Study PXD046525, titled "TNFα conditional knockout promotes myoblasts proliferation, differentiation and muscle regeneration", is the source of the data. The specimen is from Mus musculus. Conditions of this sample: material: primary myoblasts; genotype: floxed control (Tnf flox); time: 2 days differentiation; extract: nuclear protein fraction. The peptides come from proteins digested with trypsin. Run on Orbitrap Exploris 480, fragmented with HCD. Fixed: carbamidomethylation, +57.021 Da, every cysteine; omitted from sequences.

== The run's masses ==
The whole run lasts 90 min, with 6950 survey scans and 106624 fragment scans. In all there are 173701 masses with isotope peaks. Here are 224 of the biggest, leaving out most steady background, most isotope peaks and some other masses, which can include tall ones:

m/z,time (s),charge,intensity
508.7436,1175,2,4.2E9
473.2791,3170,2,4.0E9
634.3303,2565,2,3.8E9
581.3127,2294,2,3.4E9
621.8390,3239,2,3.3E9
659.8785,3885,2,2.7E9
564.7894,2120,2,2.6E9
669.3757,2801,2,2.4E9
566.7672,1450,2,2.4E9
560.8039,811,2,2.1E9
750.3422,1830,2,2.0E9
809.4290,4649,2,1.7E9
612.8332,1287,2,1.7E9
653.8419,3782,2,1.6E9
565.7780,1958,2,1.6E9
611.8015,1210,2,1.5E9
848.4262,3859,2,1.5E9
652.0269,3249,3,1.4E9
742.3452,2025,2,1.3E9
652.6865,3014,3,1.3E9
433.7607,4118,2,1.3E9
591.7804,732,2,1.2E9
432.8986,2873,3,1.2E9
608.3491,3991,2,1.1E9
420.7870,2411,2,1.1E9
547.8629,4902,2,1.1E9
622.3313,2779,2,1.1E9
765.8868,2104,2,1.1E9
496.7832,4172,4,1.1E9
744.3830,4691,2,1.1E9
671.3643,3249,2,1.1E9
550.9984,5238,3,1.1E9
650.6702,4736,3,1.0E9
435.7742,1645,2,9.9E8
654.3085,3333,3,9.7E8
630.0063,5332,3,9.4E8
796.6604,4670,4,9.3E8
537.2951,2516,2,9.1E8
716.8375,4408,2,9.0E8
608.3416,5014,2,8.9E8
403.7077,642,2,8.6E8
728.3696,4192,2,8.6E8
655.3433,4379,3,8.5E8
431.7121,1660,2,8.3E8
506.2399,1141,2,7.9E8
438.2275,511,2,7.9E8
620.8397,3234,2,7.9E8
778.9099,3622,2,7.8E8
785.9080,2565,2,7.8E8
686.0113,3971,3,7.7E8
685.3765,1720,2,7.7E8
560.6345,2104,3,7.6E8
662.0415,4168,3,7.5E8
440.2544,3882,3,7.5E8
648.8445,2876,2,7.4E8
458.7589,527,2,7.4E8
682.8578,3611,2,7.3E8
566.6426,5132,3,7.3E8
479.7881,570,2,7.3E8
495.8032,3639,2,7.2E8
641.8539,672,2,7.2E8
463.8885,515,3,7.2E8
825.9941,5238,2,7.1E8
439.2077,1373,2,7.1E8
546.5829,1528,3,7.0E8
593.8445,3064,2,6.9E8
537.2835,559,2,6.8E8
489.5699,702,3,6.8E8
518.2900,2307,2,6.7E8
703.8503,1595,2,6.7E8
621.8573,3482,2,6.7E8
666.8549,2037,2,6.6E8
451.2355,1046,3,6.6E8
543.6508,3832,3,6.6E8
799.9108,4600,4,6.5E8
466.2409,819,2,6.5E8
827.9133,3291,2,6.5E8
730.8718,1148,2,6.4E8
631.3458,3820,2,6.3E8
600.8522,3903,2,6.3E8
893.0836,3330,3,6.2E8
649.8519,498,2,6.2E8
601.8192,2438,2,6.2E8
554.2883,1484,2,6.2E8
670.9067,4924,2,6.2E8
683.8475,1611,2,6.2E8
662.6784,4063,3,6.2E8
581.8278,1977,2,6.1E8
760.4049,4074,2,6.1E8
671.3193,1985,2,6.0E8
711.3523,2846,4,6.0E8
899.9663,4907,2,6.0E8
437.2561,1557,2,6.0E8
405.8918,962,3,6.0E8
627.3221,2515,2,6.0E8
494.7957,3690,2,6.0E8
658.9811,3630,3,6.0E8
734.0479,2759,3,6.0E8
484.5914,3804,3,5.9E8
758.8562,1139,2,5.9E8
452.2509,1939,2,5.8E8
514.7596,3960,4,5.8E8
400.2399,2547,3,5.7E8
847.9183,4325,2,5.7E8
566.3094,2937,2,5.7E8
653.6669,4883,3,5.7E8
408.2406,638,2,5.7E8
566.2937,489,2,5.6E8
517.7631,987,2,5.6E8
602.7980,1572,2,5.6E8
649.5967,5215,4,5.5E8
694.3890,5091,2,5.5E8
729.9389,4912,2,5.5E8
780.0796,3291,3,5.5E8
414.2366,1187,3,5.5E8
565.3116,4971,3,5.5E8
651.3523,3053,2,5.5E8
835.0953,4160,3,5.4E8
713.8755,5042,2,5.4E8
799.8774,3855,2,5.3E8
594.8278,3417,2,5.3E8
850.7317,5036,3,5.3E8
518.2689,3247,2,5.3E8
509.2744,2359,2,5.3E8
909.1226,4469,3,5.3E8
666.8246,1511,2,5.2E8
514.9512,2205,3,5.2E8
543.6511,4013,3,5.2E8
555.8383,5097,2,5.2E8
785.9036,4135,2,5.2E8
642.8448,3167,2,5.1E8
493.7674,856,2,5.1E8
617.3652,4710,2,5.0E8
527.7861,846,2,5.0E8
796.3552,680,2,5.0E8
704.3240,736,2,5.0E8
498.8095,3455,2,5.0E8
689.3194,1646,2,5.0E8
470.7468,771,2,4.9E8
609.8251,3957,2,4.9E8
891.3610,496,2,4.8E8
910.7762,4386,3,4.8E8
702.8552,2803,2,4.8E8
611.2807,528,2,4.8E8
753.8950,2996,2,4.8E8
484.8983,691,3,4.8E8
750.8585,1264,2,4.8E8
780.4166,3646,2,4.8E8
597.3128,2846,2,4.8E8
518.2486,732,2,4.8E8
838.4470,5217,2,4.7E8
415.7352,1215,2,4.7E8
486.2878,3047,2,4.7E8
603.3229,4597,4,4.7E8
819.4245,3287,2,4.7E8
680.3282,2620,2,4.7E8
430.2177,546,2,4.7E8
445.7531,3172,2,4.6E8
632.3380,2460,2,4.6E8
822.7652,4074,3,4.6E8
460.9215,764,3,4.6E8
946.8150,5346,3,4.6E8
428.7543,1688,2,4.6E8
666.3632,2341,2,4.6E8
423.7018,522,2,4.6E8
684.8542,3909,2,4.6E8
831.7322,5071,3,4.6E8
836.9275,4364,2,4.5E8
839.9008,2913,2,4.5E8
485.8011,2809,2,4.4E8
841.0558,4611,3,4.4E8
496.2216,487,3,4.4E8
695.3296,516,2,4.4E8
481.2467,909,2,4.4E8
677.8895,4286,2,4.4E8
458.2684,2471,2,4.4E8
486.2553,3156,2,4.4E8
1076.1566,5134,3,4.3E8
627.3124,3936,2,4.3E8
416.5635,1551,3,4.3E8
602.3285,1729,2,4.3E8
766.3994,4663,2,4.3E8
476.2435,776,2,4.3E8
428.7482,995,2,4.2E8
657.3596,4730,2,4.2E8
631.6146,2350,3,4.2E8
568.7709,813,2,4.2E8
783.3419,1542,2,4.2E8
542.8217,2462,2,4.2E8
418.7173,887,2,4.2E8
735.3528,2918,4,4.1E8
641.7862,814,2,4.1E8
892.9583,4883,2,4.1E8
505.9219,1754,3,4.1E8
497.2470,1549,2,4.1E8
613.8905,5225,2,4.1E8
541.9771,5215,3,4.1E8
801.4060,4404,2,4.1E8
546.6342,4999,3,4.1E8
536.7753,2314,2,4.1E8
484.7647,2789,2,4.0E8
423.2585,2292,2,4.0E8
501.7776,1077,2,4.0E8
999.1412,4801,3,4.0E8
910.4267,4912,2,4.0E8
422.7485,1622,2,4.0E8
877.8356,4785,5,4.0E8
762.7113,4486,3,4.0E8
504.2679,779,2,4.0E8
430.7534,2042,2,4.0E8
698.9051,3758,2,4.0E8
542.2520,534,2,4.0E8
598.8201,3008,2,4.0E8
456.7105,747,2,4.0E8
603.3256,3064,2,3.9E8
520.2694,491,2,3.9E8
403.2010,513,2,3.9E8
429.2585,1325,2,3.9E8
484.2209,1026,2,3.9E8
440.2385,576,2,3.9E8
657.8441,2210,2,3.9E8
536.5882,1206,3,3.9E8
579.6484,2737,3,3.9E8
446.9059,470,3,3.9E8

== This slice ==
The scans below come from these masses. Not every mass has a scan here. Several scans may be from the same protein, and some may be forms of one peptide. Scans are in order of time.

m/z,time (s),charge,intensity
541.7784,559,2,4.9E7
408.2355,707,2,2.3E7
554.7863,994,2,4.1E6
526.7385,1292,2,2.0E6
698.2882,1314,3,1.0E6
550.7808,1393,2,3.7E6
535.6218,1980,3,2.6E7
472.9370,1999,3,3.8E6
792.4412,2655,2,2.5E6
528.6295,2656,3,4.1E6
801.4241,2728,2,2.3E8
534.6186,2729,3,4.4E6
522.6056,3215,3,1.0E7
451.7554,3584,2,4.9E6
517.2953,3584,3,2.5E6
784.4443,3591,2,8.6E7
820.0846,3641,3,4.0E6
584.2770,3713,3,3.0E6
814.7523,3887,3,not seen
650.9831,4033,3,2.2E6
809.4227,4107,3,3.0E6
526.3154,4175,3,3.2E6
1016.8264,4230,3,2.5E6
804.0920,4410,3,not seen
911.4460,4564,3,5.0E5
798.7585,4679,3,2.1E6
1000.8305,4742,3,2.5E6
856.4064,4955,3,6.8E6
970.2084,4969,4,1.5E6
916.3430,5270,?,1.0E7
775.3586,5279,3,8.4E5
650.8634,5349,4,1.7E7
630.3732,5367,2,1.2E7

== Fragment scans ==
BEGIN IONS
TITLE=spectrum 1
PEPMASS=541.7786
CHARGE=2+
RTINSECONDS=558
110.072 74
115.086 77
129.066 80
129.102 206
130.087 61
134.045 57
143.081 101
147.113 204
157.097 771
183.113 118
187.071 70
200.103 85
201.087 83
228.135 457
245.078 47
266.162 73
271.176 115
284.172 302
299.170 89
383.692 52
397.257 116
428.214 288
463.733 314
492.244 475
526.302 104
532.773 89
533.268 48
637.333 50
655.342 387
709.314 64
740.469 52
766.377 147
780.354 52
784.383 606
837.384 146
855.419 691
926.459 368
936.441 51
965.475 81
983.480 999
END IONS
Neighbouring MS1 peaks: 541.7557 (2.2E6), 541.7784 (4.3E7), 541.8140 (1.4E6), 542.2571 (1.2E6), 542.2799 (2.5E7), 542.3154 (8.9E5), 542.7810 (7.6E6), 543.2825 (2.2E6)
Possible peptides: {"VGAAEEELHK": 0.99}
From: Ribosome-binding protein 1 (Rrbp1, Q99PL5)
Peak annotations: 110.072 H immonium, 115.086 int. AA-CO, 129.066 int. GA, 129.102 a2, 130.087 y1-NH3, 143.081 int. AA, 147.113 y1, 157.097 b2, 200.103 int. GAA, 201.087 int. AE, 228.135 b3, 266.162 y2-H2O, 271.176 a4, 284.172 y2, 299.170 b4, 383.692 y6-H2O 2+, 397.257 y3, 428.214 b5, 463.733 y8 2+, 492.244 y9 2+, 526.302 y4, 532.773 precursor-H2O 2+, 533.268 precursor-NH3 2+, 637.333 y5-H2O, 655.342 y5, 766.377 y6-H2O, 784.383 y6, 855.419 y7, 926.459 y8, 936.441 b9, 965.475 y9-H2O, 983.480 y9

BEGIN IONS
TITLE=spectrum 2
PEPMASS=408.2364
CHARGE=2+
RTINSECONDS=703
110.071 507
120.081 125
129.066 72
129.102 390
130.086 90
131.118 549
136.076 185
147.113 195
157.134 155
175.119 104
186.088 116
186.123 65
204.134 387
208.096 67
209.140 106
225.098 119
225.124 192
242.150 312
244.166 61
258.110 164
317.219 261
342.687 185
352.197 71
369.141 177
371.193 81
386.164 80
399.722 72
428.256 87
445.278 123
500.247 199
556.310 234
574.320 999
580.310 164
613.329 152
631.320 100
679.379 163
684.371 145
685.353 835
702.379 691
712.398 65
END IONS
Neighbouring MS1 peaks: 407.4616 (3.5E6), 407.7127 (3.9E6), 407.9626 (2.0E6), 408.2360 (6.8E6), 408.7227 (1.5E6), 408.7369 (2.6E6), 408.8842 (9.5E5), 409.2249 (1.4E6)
Possible peptides: {"LQEQLGK": 0.99}
From: Ribosome-binding protein 1 (Rrbp1, Q99PL5)
Peak annotations: 129.102 y1-H2O, 130.086 y1-NH3, 147.113 y1, 186.123 y2-H2O, 204.134 y2, 225.124 b2-NH3, 242.150 b2, 258.110 int. QE, 317.219 y3, 342.687 y6-H2O 2+, 371.193 b3, 386.164 int. QEQ, 399.722 precursor-NH3 2+, 428.256 y4-NH3, 445.278 y4, 556.310 y5-H2O, 574.320 y5, 684.371 y6-H2O, 685.353 y6-NH3, 702.379 y6

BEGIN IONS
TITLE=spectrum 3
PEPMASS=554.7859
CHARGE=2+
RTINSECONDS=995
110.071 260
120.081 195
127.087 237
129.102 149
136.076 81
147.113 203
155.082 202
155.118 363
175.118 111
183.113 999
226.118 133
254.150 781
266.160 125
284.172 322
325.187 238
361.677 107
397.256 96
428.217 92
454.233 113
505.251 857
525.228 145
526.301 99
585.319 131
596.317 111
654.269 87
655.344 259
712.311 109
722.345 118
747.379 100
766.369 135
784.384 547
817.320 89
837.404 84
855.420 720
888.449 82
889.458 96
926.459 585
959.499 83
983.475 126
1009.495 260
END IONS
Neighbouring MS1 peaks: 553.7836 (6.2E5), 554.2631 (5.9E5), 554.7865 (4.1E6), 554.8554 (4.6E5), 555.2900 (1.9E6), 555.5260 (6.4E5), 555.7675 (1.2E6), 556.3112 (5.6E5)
Compared with scan 1, the neutral mass is about 26.01 Da heavier. Shared peaks include scan 1's y2, y3, y4, y5, y6, y7, y8 and y9. Shifted by that mass: scan 1's b2 to 183.113, b3 to 254.150, b4 to 325.187, b5 to 454.233.
Possible peptides: {"[+26.0157]-VGAAEEELHK": 0.65}
From: Ribosome-binding protein 1 (Rrbp1, Q99PL5), if the peptide is right
Peak annotations: 110.071 H immonium, 129.102 y1-H2O, 147.113 y1, 155.118 a2, 183.113 b2, 254.150 b3, 266.160 y2-H2O, 284.172 y2, 325.187 b4, 397.256 y3, 428.217 y7 2+, 454.233 b5, 526.301 y4, 655.344 y5, 712.311 b7, 766.369 y6-H2O, 784.384 y6, 837.404 y7-H2O, 855.420 y7, 926.459 y8, 983.475 y9

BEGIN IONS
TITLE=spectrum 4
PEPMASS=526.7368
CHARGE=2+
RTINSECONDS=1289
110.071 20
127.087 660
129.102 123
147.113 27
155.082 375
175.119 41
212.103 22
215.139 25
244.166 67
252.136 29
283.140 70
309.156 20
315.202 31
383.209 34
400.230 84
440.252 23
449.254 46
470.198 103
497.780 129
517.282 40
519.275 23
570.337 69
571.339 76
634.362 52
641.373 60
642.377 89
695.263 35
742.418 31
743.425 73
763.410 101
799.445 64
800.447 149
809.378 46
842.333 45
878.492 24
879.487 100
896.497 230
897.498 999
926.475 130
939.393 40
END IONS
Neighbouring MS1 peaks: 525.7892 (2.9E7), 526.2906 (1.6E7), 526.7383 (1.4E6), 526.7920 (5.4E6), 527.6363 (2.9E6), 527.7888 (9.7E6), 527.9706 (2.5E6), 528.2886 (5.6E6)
Possible peptides: {"IPFEGCDSK": 0.90}
From: Mixed lineage kinase domain-like protein (Mlkl, Q9D2Y4)
Peak annotations: 129.102 y1-H2O, 147.113 y1, 470.198 y8 2+, 695.263 y6, 842.333 y7, 939.393 y8
Apparently also in the isolation window: GPPGTAGIPGAR, charge 2, m/z 525.79; its peaks: 155.082 b2, 175.119 y1, 252.136 b3, 309.156 b4, 400.230 y4, 570.337 y6, 641.373 y7, 742.418 y8, 799.445 y9, 896.497 y10

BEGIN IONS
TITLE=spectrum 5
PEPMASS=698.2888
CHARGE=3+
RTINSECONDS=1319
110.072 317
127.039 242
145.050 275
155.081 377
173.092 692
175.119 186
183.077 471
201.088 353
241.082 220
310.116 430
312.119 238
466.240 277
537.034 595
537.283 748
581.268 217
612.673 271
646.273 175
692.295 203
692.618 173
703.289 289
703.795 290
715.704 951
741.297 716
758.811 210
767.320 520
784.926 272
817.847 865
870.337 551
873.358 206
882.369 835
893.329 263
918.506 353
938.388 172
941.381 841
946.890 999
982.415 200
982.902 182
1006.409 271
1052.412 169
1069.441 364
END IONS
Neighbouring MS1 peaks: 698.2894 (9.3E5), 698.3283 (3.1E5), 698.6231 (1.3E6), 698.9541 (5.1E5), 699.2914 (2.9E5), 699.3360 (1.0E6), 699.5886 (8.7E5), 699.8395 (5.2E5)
Possible peptides: no peptide assigned

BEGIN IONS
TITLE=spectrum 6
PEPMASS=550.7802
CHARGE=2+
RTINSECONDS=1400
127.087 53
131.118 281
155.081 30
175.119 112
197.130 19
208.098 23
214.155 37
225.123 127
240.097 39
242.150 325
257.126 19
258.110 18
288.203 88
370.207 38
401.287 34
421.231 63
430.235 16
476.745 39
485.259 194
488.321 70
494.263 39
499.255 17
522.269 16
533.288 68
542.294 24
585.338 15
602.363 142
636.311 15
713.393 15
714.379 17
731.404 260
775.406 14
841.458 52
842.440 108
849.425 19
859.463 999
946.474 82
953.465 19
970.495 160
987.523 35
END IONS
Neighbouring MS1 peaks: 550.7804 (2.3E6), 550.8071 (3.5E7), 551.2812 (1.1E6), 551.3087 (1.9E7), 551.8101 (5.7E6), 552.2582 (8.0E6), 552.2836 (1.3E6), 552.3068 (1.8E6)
Possible peptides: {"GPPGGVGFP[+15.9949]GSR": 0.35}
From: Collagen alpha-1(IV) chain (Col4a1, P02463), if the peptide is right
Peak annotations: 127.087 a2, 155.081 b2, 175.119 y1, 522.269 b7, 636.311 y6, 849.425 y9, 946.474 y10

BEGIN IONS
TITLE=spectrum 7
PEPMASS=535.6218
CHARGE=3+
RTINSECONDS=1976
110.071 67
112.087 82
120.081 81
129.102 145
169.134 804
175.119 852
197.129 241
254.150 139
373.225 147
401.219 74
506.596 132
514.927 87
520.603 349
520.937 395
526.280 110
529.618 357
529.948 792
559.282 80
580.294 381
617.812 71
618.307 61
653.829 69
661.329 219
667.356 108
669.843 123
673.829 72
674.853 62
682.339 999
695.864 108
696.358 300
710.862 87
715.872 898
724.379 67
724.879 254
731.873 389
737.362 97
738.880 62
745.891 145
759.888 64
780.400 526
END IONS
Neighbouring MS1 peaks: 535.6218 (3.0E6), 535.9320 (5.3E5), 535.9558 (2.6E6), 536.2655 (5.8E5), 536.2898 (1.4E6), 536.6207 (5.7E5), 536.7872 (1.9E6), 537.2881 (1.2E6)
Possible peptides: {"KPISTHTVDFAFNK": 0.60}
From: Integrin beta-5 (Itgb5, O70309), if the peptide is right
Peak annotations: 110.071 H immonium, 120.081 F immonium, 129.102 y1-H2O, 529.618 precursor-H2O 3+, 529.948 precursor-NH3 3+, 738.880 y13 2+

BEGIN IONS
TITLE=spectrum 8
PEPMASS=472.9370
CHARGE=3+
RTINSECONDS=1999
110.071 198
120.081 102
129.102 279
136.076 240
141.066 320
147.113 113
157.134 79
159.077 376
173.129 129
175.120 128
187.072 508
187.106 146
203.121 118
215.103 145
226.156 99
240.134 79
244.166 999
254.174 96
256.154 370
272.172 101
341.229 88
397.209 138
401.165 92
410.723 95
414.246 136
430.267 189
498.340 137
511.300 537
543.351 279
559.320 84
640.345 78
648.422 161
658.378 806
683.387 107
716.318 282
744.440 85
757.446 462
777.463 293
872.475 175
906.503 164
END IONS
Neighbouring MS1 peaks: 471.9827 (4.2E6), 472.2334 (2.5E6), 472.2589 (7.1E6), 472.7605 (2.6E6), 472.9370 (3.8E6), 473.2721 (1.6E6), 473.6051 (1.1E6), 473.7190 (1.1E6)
Possible peptides: {"ALRPPLEEPAAPR": 0.99}
From: RNA-binding protein 42 (Rbm42, Q91V81)
Peak annotations: 157.134 a2, 175.120 y1, 240.134 int. PAA, 256.154 y5 2+, 272.172 y2, 341.229 b3, 414.246 y4, 511.300 y5, 640.345 y6, 648.422 b6, 777.463 b7, 906.503 b8

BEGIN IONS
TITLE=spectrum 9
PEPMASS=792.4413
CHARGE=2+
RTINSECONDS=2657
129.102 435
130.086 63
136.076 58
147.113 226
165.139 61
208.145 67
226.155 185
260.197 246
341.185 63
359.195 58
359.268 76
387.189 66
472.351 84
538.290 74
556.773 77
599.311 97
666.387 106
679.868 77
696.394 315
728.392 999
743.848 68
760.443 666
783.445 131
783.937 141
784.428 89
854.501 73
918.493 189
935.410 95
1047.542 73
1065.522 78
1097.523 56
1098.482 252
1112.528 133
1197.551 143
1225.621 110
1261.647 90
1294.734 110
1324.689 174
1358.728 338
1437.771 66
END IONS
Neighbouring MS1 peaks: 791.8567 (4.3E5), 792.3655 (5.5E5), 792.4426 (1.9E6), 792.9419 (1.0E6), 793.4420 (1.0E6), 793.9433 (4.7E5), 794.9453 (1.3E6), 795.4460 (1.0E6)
Possible peptides: {"KPPTLEPSM[+15.9949]DIVLK": 0.99}
From: Ribosome-binding protein 1 (Rrbp1, Q99PL5)
Peak annotations: 129.102 y1-H2O, 130.086 y1-NH3, 147.113 y1, 208.145 b2-H2O, 226.155 b2, 260.197 y2, 359.268 y3, 472.351 y4, 538.290 int. PPTLE, 556.773 b10 2+, 666.387 b6, 679.868 y12 2+, 696.394 y13-CH4SO 2+, 728.392 y13 2+, 760.443 precursor-CH4SO 2+, 783.445 precursor-H2O 2+, 783.937 precursor-NH3 2+, 854.501 y8-CH4SO, 918.493 y8, 1047.542 y9, 1112.528 b10, 1225.621 b11, 1294.734 y12-CH4SO, 1324.689 b12, 1358.728 y12, 1437.771 b13

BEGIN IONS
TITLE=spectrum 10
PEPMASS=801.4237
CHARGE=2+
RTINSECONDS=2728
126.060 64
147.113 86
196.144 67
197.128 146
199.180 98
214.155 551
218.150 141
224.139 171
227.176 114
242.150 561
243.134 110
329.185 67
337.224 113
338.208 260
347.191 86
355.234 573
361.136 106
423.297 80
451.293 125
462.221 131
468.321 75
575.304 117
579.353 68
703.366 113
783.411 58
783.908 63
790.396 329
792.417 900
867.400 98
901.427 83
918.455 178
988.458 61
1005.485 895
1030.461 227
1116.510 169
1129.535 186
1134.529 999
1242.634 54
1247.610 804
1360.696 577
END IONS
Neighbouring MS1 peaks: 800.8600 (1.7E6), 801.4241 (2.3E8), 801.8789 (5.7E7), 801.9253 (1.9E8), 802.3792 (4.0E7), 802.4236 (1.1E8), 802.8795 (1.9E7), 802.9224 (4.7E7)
Possible peptides: {"QLLLESQSQLDEAK": 0.99}
From: Ribosome-binding protein 1 (Rrbp1, Q99PL5)
Peak annotations: 147.113 y1, 199.180 int. LL-CO, 214.155 a2, 218.150 y2, 224.139 b2-H2O, 227.176 int. LL, 242.150 b2, 243.134 int. LE, 329.185 y3-H2O, 337.224 b3-H2O, 338.208 b3-NH3, 347.191 y3, 355.234 b3, 451.293 b4-NH3, 462.221 y4, 468.321 b4, 575.304 y5, 579.353 b5-H2O, 703.366 y6, 790.396 y7, 792.417 precursor-H2O 2+, 901.427 y8-NH3, 918.455 y8, 988.458 y9-NH3, 1005.485 y9, 1116.510 y10-H2O, 1134.529 y10, 1247.610 y11, 1360.696 y12
Apparently also in the isolation window: SSGEIVYCGQVFEK, charge 2, m/z 801.88; its peaks: 361.136 b4, 867.400 y7, 1030.461 y8, 1129.535 y9

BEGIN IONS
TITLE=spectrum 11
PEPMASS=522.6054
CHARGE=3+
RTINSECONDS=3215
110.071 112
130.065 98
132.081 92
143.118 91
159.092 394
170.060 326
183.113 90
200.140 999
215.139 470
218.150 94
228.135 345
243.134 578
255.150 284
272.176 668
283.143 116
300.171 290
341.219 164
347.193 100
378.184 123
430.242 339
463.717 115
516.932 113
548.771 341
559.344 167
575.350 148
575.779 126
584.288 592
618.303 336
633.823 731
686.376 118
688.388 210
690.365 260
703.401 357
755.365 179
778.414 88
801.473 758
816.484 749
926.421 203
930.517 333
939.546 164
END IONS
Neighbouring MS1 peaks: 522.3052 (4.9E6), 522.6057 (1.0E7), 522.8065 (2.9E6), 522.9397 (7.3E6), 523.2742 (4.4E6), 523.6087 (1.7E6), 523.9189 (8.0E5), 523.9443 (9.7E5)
Possible peptides: {"WLVAGLGNHGMPGTR": 0.99}
From: Probable peptidyl-tRNA hydrolase (Ptrh1, Q8BW00)
Peak annotations: 110.071 H immonium, 159.092 W immonium, 228.135 int. VAG, 272.176 a2, 300.171 b2, 341.219 int. LVAG, 378.184 y7 2+, 430.242 y4, 463.717 y9 2+, 516.932 precursor-NH3 3+, 548.771 y11 2+, 575.779 y12-NH3 2+, 584.288 y12 2+, 618.303 y6, 633.823 y13 2+, 690.365 y14 2+, 755.365 y7, 926.421 y9
Apparently also in the isolation window: IELELVEAK, charge 2, m/z 522.30; its peaks: 218.150 y2, 243.134 b2, 347.193 y3, 559.344 y5, 688.388 y6, 801.473 y7, 930.517 y8

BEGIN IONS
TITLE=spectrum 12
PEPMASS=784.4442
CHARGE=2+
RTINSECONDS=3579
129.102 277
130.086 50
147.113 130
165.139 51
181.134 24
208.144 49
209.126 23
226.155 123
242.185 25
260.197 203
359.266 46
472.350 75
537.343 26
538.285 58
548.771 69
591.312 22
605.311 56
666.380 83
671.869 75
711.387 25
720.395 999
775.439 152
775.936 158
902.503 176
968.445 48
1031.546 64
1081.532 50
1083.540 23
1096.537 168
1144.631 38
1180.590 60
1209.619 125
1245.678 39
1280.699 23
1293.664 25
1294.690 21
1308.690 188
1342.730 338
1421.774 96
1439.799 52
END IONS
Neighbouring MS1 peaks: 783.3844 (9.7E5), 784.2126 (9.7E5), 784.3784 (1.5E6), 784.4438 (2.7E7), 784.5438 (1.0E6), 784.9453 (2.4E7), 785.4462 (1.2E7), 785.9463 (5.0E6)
Against scan 9, the neutral mass is about 15.99 Da lighter. The peaks in common include that scan's b2, b6, y1, y2, y3 and y4. Moved by the same mass, divided by the ion's charge: that scan's b10 to 1096.537, b10 2+ to 548.771, b11 to 1209.619, b12 to 1308.690, b13 to 1421.774.
Possible peptides: {"KPPTLEPSMDIVLK": 0.99}
From: Ribosome-binding protein 1 (Rrbp1, Q99PL5)
Peak annotations: 129.102 y1-H2O, 130.086 y1-NH3, 147.113 y1, 208.144 b2-H2O, 209.126 b2-NH3, 226.155 b2, 242.185 y2-H2O, 260.197 y2, 359.266 y3, 472.350 y4, 537.343 b5, 538.285 int. PPTLE, 548.771 b10 2+, 605.311 b11 2+, 666.380 b6, 671.869 y12 2+, 711.387 b13 2+, 720.395 y13 2+, 775.439 precursor-H2O 2+, 775.936 precursor-NH3 2+, 902.503 y8, 1031.546 y9, 1096.537 b10, 1144.631 y10, 1209.619 b11, 1245.678 y11, 1280.699 a12, 1308.690 b12, 1342.730 y12, 1421.774 b13

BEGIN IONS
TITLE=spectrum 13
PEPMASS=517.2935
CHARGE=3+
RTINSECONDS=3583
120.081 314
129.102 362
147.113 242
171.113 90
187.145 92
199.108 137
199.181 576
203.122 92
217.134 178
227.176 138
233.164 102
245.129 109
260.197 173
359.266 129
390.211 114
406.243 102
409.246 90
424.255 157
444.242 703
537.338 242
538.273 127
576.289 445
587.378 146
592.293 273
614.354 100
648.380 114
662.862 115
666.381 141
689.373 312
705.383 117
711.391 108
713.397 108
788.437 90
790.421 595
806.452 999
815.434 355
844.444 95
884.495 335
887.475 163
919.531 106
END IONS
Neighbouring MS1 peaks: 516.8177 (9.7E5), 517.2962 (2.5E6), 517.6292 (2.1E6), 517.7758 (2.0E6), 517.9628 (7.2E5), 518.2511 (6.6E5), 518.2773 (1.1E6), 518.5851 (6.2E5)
Relative to scan 12, the neutral mass is about 18.02 Da lighter. Shared peaks include that scan's b5, b6, y1, y2 and y3. Moved by the same mass, divided by the ion's charge: scan 12's y8 to 884.495, y12 2+ to 662.862, y13 2+ to 711.391.
Possible peptides: {"KPPTLEPS[-18.0106]MDIVLK": 0.80}
From: Ribosome-binding protein 1 (Rrbp1, Q99PL5), if the peptide is right
Peak annotations: 129.102 y1-H2O, 147.113 y1, 260.197 y2, 359.266 y3, 406.243 b4-H2O, 409.246 int. PPTL, 424.255 b4, 537.338 b5, 587.378 y5, 662.862 y12 2+, 666.381 b6, 711.391 y13 2+, 815.434 b8-NH3, 884.495 y8

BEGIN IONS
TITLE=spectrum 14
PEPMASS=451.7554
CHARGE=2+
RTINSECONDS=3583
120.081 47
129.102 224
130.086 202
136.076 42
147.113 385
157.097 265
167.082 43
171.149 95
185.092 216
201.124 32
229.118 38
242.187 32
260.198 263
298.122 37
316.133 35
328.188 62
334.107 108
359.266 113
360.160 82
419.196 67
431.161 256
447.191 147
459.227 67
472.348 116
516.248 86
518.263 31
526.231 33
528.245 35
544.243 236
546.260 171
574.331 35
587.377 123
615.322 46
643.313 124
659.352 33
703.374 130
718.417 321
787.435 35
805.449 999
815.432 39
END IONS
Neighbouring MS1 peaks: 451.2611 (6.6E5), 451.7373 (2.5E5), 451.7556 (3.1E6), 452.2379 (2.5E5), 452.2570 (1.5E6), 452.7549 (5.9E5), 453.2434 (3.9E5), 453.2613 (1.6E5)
Relative to scan 12, the neutral mass is about 665.38 Da lighter. Recurring here: that scan's y1, y2, y3 and y4. Moved by the same mass: that scan's b10 to 431.161 (b4 here), b11 to 544.243 (b5 here), b12 to 643.313 (b6 here).
Possible peptides: {"PSMDIVLK": 0.99}
From: Ribosome-binding protein 1 (Rrbp1, Q99PL5)
Peak annotations: 129.102 y1-H2O, 130.086 y1-NH3, 147.113 y1, 157.097 a2, 167.082 b2-H2O, 185.092 b2, 201.124 int. DI-CO, 229.118 int. DI, 242.187 y2-H2O, 260.198 y2, 298.122 b3-H2O, 316.133 b3, 328.188 int. DIV, 334.107 int. SMD, 359.266 y3, 360.160 int. MDI, 431.161 b4, 447.191 int. SMDI, 459.227 int. MDIV, 472.348 y4, 516.248 a5, 526.231 b5-H2O, 544.243 b5, 587.377 y5, 615.322 a6, 643.313 b6, 718.417 y6, 787.435 y7-H2O, 805.449 y7

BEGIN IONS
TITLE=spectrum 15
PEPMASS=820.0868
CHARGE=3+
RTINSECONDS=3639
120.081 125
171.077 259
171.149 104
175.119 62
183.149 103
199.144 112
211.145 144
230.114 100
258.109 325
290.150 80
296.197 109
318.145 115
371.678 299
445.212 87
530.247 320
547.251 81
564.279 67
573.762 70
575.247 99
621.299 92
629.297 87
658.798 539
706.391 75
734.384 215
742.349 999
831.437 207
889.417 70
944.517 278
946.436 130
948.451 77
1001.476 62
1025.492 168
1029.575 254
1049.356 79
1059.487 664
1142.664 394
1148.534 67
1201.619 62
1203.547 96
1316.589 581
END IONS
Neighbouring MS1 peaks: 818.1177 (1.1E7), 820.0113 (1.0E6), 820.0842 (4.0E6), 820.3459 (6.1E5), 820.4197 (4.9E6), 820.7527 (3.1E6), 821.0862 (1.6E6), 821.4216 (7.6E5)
Possible peptides: {"VVPLPGPP[+15.9949]GAAGLP[+15.9949]GSP[+15.9949]GFP[+15.9949]GPQGDR": 0.55, "VVPLP[+15.9949]GPPGAAGLP[+15.9949]GSP[+15.9949]GFP[+15.9949]GPQGDR": 0.05}
The fragments leave the site open.
From: Collagen alpha-1(IV) chain (Col4a1, P02463), if the peptide is right
Peak annotations (top candidate): 120.081 F immonium, 171.077 int. P[+15.9949]G, 171.149 a2, 175.119 y1, 183.149 int. PL-CO, 199.144 b2, 211.145 int. PL, 258.109 int. P[+15.9949]GS, 296.197 b3, 318.145 int. P[+15.9949]GF, 371.678 y7 2+, 445.212 y8 2+, 530.247 y10 2+, 573.762 y11 2+, 575.247 int. P[+15.9949]GSP[+15.9949]GF, 629.297 y6, 658.798 y13 2+, 742.349 y7, 889.417 y8, 946.436 y9, 948.451 y20 2+, 1025.492 y22 2+, 1029.575 b12, 1059.487 y10, 1142.664 b13, 1203.547 y12, 1316.589 y13

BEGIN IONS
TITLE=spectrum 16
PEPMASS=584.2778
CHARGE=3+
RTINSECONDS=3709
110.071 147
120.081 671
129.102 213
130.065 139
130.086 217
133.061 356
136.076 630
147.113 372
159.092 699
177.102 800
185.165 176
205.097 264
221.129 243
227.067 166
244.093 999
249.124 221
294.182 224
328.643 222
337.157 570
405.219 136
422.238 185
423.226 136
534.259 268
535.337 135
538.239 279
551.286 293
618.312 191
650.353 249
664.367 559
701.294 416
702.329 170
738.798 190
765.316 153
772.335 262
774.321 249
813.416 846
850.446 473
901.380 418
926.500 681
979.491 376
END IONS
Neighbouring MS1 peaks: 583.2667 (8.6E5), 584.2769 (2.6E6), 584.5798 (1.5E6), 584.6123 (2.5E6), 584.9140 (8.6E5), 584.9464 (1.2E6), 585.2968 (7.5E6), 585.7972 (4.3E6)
Possible peptides: {"SAHQNYAEWLQEFK": 0.99}
From: Ribosome-binding protein 1 (Rrbp1, Q99PL5)
Peak annotations: 110.071 H immonium, 120.081 F immonium, 129.102 y1-H2O, 130.086 y1-NH3, 136.076 Y immonium, 147.113 y1, 159.092 W immonium, 294.182 y2, 405.219 y3-H2O, 423.226 y3, 534.259 y4-NH3, 538.239 b5, 551.286 y4, 664.367 y5, 701.294 b6, 772.335 b7, 850.446 y6, 901.380 b8, 979.491 y7

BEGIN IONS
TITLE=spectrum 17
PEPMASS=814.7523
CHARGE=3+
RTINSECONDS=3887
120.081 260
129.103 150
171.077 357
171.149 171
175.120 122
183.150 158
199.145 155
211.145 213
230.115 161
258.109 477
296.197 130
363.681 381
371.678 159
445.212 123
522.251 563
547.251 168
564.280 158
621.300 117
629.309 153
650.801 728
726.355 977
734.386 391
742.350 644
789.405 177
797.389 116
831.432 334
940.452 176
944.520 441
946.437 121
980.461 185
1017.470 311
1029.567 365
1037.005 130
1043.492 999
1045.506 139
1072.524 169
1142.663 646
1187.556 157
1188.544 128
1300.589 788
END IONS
Possible peptides: none found

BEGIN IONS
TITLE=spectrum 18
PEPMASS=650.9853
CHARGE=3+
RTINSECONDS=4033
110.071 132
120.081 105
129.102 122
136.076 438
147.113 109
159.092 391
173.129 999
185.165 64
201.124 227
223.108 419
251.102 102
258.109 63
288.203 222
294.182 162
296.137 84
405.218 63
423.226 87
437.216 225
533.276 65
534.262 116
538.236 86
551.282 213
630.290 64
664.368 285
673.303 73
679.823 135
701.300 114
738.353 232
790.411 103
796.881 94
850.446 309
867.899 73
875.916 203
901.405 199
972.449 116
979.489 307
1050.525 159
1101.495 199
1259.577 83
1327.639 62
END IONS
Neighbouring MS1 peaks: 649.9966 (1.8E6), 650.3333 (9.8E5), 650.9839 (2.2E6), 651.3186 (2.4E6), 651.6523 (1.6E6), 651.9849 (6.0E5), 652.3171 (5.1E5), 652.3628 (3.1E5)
Against scan 16, the neutral mass is about 200.12 Da heavier. Shared peaks include scan 16's y1, y2, y3, y4, y5, y6 and y7. Shifted by that mass: that scan's b5 to 738.353 (b7 here), b7 to 972.449 (b9 here), b8 to 1101.495 (b10 here).
Possible peptides: {"SISAHQNYAEWLQEFK": 0.99}
From: Ribosome-binding protein 1 (Rrbp1, Q99PL5)
Peak annotations: 110.071 H immonium, 120.081 F immonium, 129.102 y1-H2O, 136.076 Y immonium, 147.113 y1, 159.092 W immonium, 173.129 a2, 201.124 b2, 258.109 int. QE, 294.182 y2, 296.137 int. SAH, 405.218 y3-H2O, 423.226 y3, 533.276 y4-H2O, 534.262 y4-NH3, 551.282 y4, 664.368 y5, 738.353 b7, 796.881 y12 2+, 850.446 y6, 875.916 y14 2+, 972.449 b9, 979.489 y7, 1050.525 y8, 1101.495 b10, 1327.639 y10

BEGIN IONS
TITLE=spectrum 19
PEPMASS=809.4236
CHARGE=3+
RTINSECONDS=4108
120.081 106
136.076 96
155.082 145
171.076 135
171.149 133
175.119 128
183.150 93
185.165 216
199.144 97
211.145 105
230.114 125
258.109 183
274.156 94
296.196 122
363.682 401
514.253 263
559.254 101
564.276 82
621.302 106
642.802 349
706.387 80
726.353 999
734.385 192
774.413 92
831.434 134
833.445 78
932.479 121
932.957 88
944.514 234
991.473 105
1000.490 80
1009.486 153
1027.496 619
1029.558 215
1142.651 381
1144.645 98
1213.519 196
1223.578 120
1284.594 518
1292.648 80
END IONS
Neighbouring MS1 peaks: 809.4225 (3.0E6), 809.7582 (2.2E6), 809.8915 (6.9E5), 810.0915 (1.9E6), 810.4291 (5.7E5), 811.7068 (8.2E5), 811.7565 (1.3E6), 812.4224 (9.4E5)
Possible peptides: {"VVPLP[+15.9949]GPPGAAGLP[+15.9949]GSPGFPGPQGDR": 0.20, "VVPLPGPP[+15.9949]GAAGLP[+15.9949]GSPGFPGPQGDR": 0.20}
The fragments leave the site open.
From: Collagen alpha-1(IV) chain (Col4a1, P02463), if the peptide is right
Peak annotations (top candidate): 120.081 F immonium, 155.082 int. GP, 171.076 int. P[+15.9949]G, 171.149 a2, 175.119 y1, 183.150 int. PL-CO, 199.144 b2, 211.145 int. PL, 258.109 int. P[+15.9949]GS, 296.196 b3, 363.682 y7 2+, 514.253 y10 2+, 559.254 int. P[+15.9949]GSPGF, 642.802 y13 2+, 726.353 y7, 1000.490 y22-H2O 2+, 1009.486 y22 2+, 1027.496 y10, 1142.651 b13, 1284.594 y13

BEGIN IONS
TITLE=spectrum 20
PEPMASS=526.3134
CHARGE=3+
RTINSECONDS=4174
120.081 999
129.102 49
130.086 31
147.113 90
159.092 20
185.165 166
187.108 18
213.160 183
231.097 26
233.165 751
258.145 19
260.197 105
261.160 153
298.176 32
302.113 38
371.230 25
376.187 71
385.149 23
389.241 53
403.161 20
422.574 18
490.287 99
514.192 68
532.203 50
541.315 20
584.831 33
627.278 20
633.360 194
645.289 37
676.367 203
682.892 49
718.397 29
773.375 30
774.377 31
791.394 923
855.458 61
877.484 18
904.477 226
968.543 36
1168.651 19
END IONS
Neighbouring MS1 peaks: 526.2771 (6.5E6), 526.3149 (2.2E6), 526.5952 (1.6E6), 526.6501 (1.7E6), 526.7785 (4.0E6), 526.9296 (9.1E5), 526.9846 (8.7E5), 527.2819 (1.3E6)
Possible peptides: not identified
Seems to contain ions of: FLDWTELK, charge 2, m/z 526.28; its peaks: 147.113 y1, 260.197 y2, 261.160 b2, 376.187 b3, 389.241 y3, 490.287 y4, 676.367 y5, 791.394 y6, 904.477 y7

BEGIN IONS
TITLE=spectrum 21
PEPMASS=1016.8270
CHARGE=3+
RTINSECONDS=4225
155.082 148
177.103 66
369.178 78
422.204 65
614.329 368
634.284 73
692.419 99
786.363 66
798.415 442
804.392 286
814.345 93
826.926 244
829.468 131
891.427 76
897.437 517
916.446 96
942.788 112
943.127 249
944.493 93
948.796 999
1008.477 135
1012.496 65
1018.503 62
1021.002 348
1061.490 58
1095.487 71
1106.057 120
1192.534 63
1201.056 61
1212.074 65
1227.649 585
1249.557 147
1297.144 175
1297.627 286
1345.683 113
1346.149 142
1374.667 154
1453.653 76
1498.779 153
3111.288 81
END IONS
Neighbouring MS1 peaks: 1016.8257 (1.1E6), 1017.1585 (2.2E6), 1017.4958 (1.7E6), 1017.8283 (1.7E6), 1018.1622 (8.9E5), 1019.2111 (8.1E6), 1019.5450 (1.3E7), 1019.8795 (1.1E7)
Possible peptides: {"GFPGPP[+15.9949]GPDGLP[+15.9949]GSMGPP[+15.9949]GTPSVDHGFLVTR": 0.30, "GFP[+15.9949]GPPGPDGLP[+15.9949]GSMGPP[+15.9949]GTPSVDHGFLVTR": 0.05}
The fragments leave the site open.
From: Collagen alpha-1(IV) chain (Col4a1, P02463), if the peptide is right
Peak annotations (top candidate): 155.082 int. PG, 177.103 a2, 369.178 int. PP[+15.9949]GT, 422.204 int. PGPP[+15.9949]G, 614.329 y11 2+, 692.419 y6, 798.415 y15 2+, 826.926 y16 2+, 829.468 y7, 916.446 y28 3+, 944.493 y8, 948.796 y29 3+, 1008.477 b11, 1012.496 y20-NH3 2+, 1021.002 y20 2+, 1106.057 y22 2+, 1212.074 y24 2+, 1227.649 y11, 1297.144 y26 2+, 1453.653 b16, 1498.779 y14

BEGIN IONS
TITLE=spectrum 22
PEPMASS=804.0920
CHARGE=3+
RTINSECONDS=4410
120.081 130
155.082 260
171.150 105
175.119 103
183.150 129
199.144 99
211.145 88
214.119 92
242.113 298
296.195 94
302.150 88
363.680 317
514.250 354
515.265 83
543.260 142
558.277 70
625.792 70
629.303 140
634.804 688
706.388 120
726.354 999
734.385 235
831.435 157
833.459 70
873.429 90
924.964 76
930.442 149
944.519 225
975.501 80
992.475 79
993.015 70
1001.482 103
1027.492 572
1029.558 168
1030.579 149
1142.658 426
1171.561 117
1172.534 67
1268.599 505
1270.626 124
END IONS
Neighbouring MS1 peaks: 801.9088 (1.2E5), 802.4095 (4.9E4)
Possible peptides: {"VVPLP[+15.9949]GPPGAAGLPGSPGFPGPQGDR": 0.20, "VVPLPGPP[+15.9949]GAAGLPGSPGFPGPQGDR": 0.20}
The fragments leave the site open.
From: Collagen alpha-1(IV) chain (Col4a1, P02463), if the peptide is right
Peak annotations (top candidate): 120.081 F immonium, 155.082 int. GP, 171.150 a2, 175.119 y1, 183.150 int. PL-CO, 199.144 b2, 211.145 int. PL, 242.113 int. PGS, 296.195 b3, 302.150 int. PGF, 363.680 y7 2+, 514.250 y10 2+, 625.792 y13-H2O 2+, 629.303 y6, 634.804 y13 2+, 726.354 y7, 873.429 y8, 930.442 y9, 992.475 y22-H2O 2+, 1001.482 y22 2+, 1027.492 y10, 1029.558 b12, 1142.658 b13, 1171.561 y12, 1268.599 y13

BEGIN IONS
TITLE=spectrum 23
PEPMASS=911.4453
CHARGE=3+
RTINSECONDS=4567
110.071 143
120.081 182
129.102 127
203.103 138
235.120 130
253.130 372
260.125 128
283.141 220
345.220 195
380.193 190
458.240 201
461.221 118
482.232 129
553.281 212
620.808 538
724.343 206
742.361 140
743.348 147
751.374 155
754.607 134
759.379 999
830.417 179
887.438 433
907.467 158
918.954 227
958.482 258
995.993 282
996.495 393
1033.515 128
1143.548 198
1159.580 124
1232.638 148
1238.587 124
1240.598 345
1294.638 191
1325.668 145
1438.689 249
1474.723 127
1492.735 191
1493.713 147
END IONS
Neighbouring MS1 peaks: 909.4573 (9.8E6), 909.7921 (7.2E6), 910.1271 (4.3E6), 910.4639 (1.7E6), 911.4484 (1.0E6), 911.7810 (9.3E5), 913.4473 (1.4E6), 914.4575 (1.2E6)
Possible peptides: {"GFPGTPGQPGPPGFPTPGQAGAPGFPGER": 0.90}
From: Collagen alpha-1(IV) chain (Col4a1, P02463)
Peak annotations: 120.081 F immonium, 283.141 int. PGQ, 380.193 y7 2+, 458.240 y4, 553.281 int. PGPPGF, 620.808 y13 2+, 724.343 b8-H2O, 742.361 b8, 759.379 y7, 830.417 y8, 887.438 y9, 918.954 y19 2+, 958.482 y10, 995.993 y21 2+, 996.495 y21 2+ M+1, 1143.548 y12, 1240.598 y13, 1294.638 b14, 1438.689 y15, 1474.723 b16-H2O, 1492.735 b16

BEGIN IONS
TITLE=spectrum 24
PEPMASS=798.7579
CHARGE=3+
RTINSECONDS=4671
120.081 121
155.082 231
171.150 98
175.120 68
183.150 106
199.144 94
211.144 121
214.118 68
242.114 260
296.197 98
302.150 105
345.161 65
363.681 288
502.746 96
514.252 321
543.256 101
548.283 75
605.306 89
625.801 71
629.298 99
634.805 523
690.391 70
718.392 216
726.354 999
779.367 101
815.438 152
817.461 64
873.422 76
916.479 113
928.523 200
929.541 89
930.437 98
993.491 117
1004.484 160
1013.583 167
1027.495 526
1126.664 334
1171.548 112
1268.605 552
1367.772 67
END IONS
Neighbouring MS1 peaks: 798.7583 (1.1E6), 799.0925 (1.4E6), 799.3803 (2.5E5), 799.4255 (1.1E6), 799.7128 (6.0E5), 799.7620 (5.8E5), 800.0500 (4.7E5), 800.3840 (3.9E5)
Possible peptides: {"VVPLPGPPGAAGLPGSPGFPGPQGDR": 0.90}
From: Collagen alpha-1(IV) chain (Col4a1, P02463)
Peak annotations: 120.081 F immonium, 155.082 int. PG, 171.150 a2, 175.120 y1, 183.150 int. PL-CO, 199.144 b2, 211.144 int. PL, 242.114 int. PGS, 296.197 b3, 302.150 int. PGF, 363.681 y7 2+, 514.252 y10 2+, 543.256 int. PGSPGF, 625.801 y13-H2O 2+, 629.298 y6, 634.805 y13 2+, 726.354 y7, 873.422 y8, 930.437 y9, 993.491 y22 2+, 1013.583 b12, 1027.495 y10, 1126.664 b13, 1171.548 y12, 1268.605 y13, 1367.772 b16

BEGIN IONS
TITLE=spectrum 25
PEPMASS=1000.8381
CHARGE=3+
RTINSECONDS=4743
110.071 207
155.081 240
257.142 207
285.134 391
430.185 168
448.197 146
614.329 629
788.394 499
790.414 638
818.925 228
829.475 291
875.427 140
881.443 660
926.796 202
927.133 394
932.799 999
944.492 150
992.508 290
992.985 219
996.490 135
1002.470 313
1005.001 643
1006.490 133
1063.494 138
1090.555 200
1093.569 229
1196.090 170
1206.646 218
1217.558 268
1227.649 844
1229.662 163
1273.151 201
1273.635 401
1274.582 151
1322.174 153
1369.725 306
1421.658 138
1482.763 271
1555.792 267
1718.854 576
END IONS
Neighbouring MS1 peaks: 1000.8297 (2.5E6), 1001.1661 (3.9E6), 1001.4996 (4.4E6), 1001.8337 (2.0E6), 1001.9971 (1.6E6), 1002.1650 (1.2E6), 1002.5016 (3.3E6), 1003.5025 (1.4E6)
Possible peptides: {"GFPGPPGPDGLPGSMGPPGTPSVDHGFLVTR": 0.90}
From: Collagen alpha-1(IV) chain (Col4a1, P02463)
Peak annotations: 110.071 H immonium, 614.329 y11 2+, 790.414 y15 2+, 818.925 y16 2+, 829.475 y7, 932.799 y29 3+, 944.492 y8, 996.490 y20-NH3 2+, 1005.001 y20 2+, 1196.090 y24 2+, 1227.649 y11, 1421.658 b16, 1482.763 y14

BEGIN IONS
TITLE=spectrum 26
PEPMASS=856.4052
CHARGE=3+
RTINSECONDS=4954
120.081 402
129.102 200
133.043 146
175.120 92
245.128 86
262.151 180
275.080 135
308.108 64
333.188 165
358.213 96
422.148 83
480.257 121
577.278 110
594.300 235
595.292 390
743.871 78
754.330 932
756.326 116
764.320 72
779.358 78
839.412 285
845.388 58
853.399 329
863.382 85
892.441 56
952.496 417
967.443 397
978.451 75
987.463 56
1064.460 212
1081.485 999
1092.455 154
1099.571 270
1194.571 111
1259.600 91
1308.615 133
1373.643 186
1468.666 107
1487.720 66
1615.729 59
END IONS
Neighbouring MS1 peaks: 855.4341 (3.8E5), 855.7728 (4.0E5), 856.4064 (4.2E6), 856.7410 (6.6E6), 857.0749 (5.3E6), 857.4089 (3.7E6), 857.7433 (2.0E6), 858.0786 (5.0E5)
Possible peptides: {"KFSTMPFLFCNINNVCNFASR": 0.99}
From: Collagen alpha-1(IV) chain (Col4a1, P02463)
Peak annotations: 120.081 F immonium, 133.043 C(cam) immonium, 175.120 y1, 245.128 y2-NH3, 262.151 y2, 275.080 int. CN, 308.108 int. FC, 333.188 y3, 358.213 int. PFL, 422.148 int. FCN, 480.257 y4, 577.278 b5-H2O, 594.300 y5, 595.292 b5, 743.871 b12 2+, 754.330 y6, 779.358 int. PFLFCN, 839.412 b7, 853.399 y7, 952.496 b8, 967.443 y8, 978.451 b16-H2O 2+, 987.463 b16 2+, 1064.460 y9-NH3, 1081.485 y9, 1099.571 b9, 1194.571 y10, 1259.600 b10, 1308.615 y11, 1373.643 b11, 1615.729 y13

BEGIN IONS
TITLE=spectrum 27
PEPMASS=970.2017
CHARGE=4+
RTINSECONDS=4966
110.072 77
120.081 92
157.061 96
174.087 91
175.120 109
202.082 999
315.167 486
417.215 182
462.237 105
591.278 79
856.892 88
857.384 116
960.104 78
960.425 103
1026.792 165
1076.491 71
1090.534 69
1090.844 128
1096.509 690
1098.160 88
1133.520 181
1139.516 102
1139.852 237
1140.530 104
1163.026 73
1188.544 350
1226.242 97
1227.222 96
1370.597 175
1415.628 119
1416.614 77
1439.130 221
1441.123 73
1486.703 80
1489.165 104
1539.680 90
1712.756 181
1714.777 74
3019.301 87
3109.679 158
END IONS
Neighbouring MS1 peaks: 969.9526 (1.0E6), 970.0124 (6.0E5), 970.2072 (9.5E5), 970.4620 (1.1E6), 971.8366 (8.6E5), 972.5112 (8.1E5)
Possible peptides: {"SNLFEPITVHSQSDWISSHPEAPQDFEQFFSDR": 0.90}
From: Archaemetzincin-2 (Amz2, Q400C8)
Peak annotations: 110.072 H immonium, 120.081 F immonium, 174.087 a2, 175.120 y1, 202.082 b2, 315.167 b3, 462.237 b4, 591.278 b5, 856.892 y14 2+, 960.425 y16-NH3 2+, 1096.509 y28 3+, 1139.516 y29 3+, 1139.852 y29 3+ M+1, 1188.544 y30 3+, 1226.242 y31 3+, 1370.597 y23 2+, 1415.628 y11, 1439.130 y24 2+, 1712.756 y14

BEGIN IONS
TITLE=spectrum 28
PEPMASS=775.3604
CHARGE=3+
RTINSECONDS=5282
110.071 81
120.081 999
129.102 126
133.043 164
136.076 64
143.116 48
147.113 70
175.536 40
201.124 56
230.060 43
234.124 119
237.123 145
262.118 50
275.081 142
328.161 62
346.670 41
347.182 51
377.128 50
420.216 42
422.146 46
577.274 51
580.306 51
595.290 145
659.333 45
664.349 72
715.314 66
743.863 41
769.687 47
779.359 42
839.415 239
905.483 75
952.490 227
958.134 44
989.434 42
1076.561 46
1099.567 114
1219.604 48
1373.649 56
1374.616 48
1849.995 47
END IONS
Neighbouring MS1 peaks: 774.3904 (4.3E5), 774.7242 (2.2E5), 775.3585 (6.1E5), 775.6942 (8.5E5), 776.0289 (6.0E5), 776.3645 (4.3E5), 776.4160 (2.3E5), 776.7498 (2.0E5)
Against scan 26, this peptide measures about 243.13 Da lighter. Shared peaks include scan 26's b5, b7, b8, b9, b11 and b12 2+. Moved by the same mass: that scan's y4 to 237.123 (y2 here).
Possible peptides: {"KFSTMPFLFCNINNVCNFA": 0.90}
From: Collagen alpha-1(IV) chain (Col4a1, P02463)
Peak annotations: 120.081 F immonium, 133.043 C(cam) immonium, 234.124 int. NF-CO, 237.123 y2, 262.118 int. NF, 275.081 int. CN, 328.161 int. NNV, 346.670 b6 2+, 420.216 b7 2+, 577.274 b5-H2O, 595.290 b5, 743.863 b12 2+, 769.687 precursor-NH3 3+, 779.359 int. PFLFCN, 839.415 b7, 952.490 b8, 1099.567 b9, 1373.649 b11

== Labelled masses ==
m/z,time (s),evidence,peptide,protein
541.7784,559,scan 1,VGAAEEELHK,Rrbp1
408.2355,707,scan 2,LQEQLGK,Rrbp1
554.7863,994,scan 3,[+26.0157]-VGAAEEELHK (uncertain),"Rrbp1, if the peptide is right"
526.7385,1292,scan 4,IPFEGCDSK,Mlkl
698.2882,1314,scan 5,unknown,-
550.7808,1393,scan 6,GPPGGVGFP[+15.9949]GSR (only a guess),"Col4a1, if the peptide is right"
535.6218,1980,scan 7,KPISTHTVDFAFNK (uncertain),"Itgb5, if the peptide is right"
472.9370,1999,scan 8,ALRPPLEEPAAPR,Rbm42
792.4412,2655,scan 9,KPPTLEPSM[+15.9949]DIVLK,Rrbp1
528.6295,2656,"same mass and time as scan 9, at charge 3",KPPTLEPSM[+15.9949]DIVLK,Rrbp1
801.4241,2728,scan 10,QLLLESQSQLDEAK,Rrbp1
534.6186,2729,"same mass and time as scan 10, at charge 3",QLLLESQSQLDEAK,Rrbp1
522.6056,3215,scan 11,WLVAGLGNHGMPGTR,Ptrh1
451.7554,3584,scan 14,PSMDIVLK,Rrbp1
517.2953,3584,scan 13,KPPTLEPS[-18.0106]MDIVLK (uncertain),"Rrbp1, if the peptide is right"
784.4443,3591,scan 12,KPPTLEPSMDIVLK,Rrbp1
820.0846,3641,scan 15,VVPLPGPP[+15.9949]GAAGLP[+15.9949]GSP[+15.9949]GFP[+15.9949]GPQGDR (uncertain),"Col4a1, if the peptide is right"
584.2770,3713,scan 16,SAHQNYAEWLQEFK,Rrbp1
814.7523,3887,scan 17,unknown,-
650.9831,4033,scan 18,SISAHQNYAEWLQEFK,Rrbp1
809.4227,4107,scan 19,VVPLP[+15.9949]GPPGAAGLP[+15.9949]GSPGFPGPQGDR (only a guess),"Col4a1, if the peptide is right"
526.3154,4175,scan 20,unknown,-
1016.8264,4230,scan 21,GFPGPP[+15.9949]GPDGLP[+15.9949]GSMGPP[+15.9949]GTPSVDHGFLVTR (only a guess),"Col4a1, if the peptide is right"
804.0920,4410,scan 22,VVPLP[+15.9949]GPPGAAGLPGSPGFPGPQGDR (only a guess),"Col4a1, if the peptide is right"
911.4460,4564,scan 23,GFPGTPGQPGPPGFPTPGQAGAPGFPGER,Col4a1
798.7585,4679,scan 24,VVPLPGPPGAAGLPGSPGFPGPQGDR,Col4a1
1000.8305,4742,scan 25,GFPGPPGPDGLPGSMGPPGTPSVDHGFLVTR,Col4a1
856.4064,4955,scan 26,KFSTMPFLFCNINNVCNFASR,Col4a1
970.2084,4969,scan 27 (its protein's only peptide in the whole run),SNLFEPITVHSQSDWISSHPEAPQDFEQFFSDR,Amz2 (rests on one peptide)
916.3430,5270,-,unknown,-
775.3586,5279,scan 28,KFSTMPFLFCNINNVCNFA,Col4a1
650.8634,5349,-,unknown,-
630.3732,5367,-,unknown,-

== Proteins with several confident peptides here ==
- Scans 1, 2, 9, 10, 12, 14, 16 and 18: 7 peptides of Ribosome-binding protein 1 (Rrbp1, Q99PL5). These scans cover residues 1275-1290, 1299-1312, 1359-1368, 1427-1440 and 1586-1592 of its 1605 residues. Scans 3 and 13 may belong here too.
- Scans 23, 24, 25, 26 and 28: 5 peptides of Collagen alpha-1(IV) chain (Col4a1, P02463). These scans cover residues 362-390, 641-666, 1420-1450 and 1496-1516 of its 1669 residues. Scans 6, 15, 19, 21 and 22 may belong here too.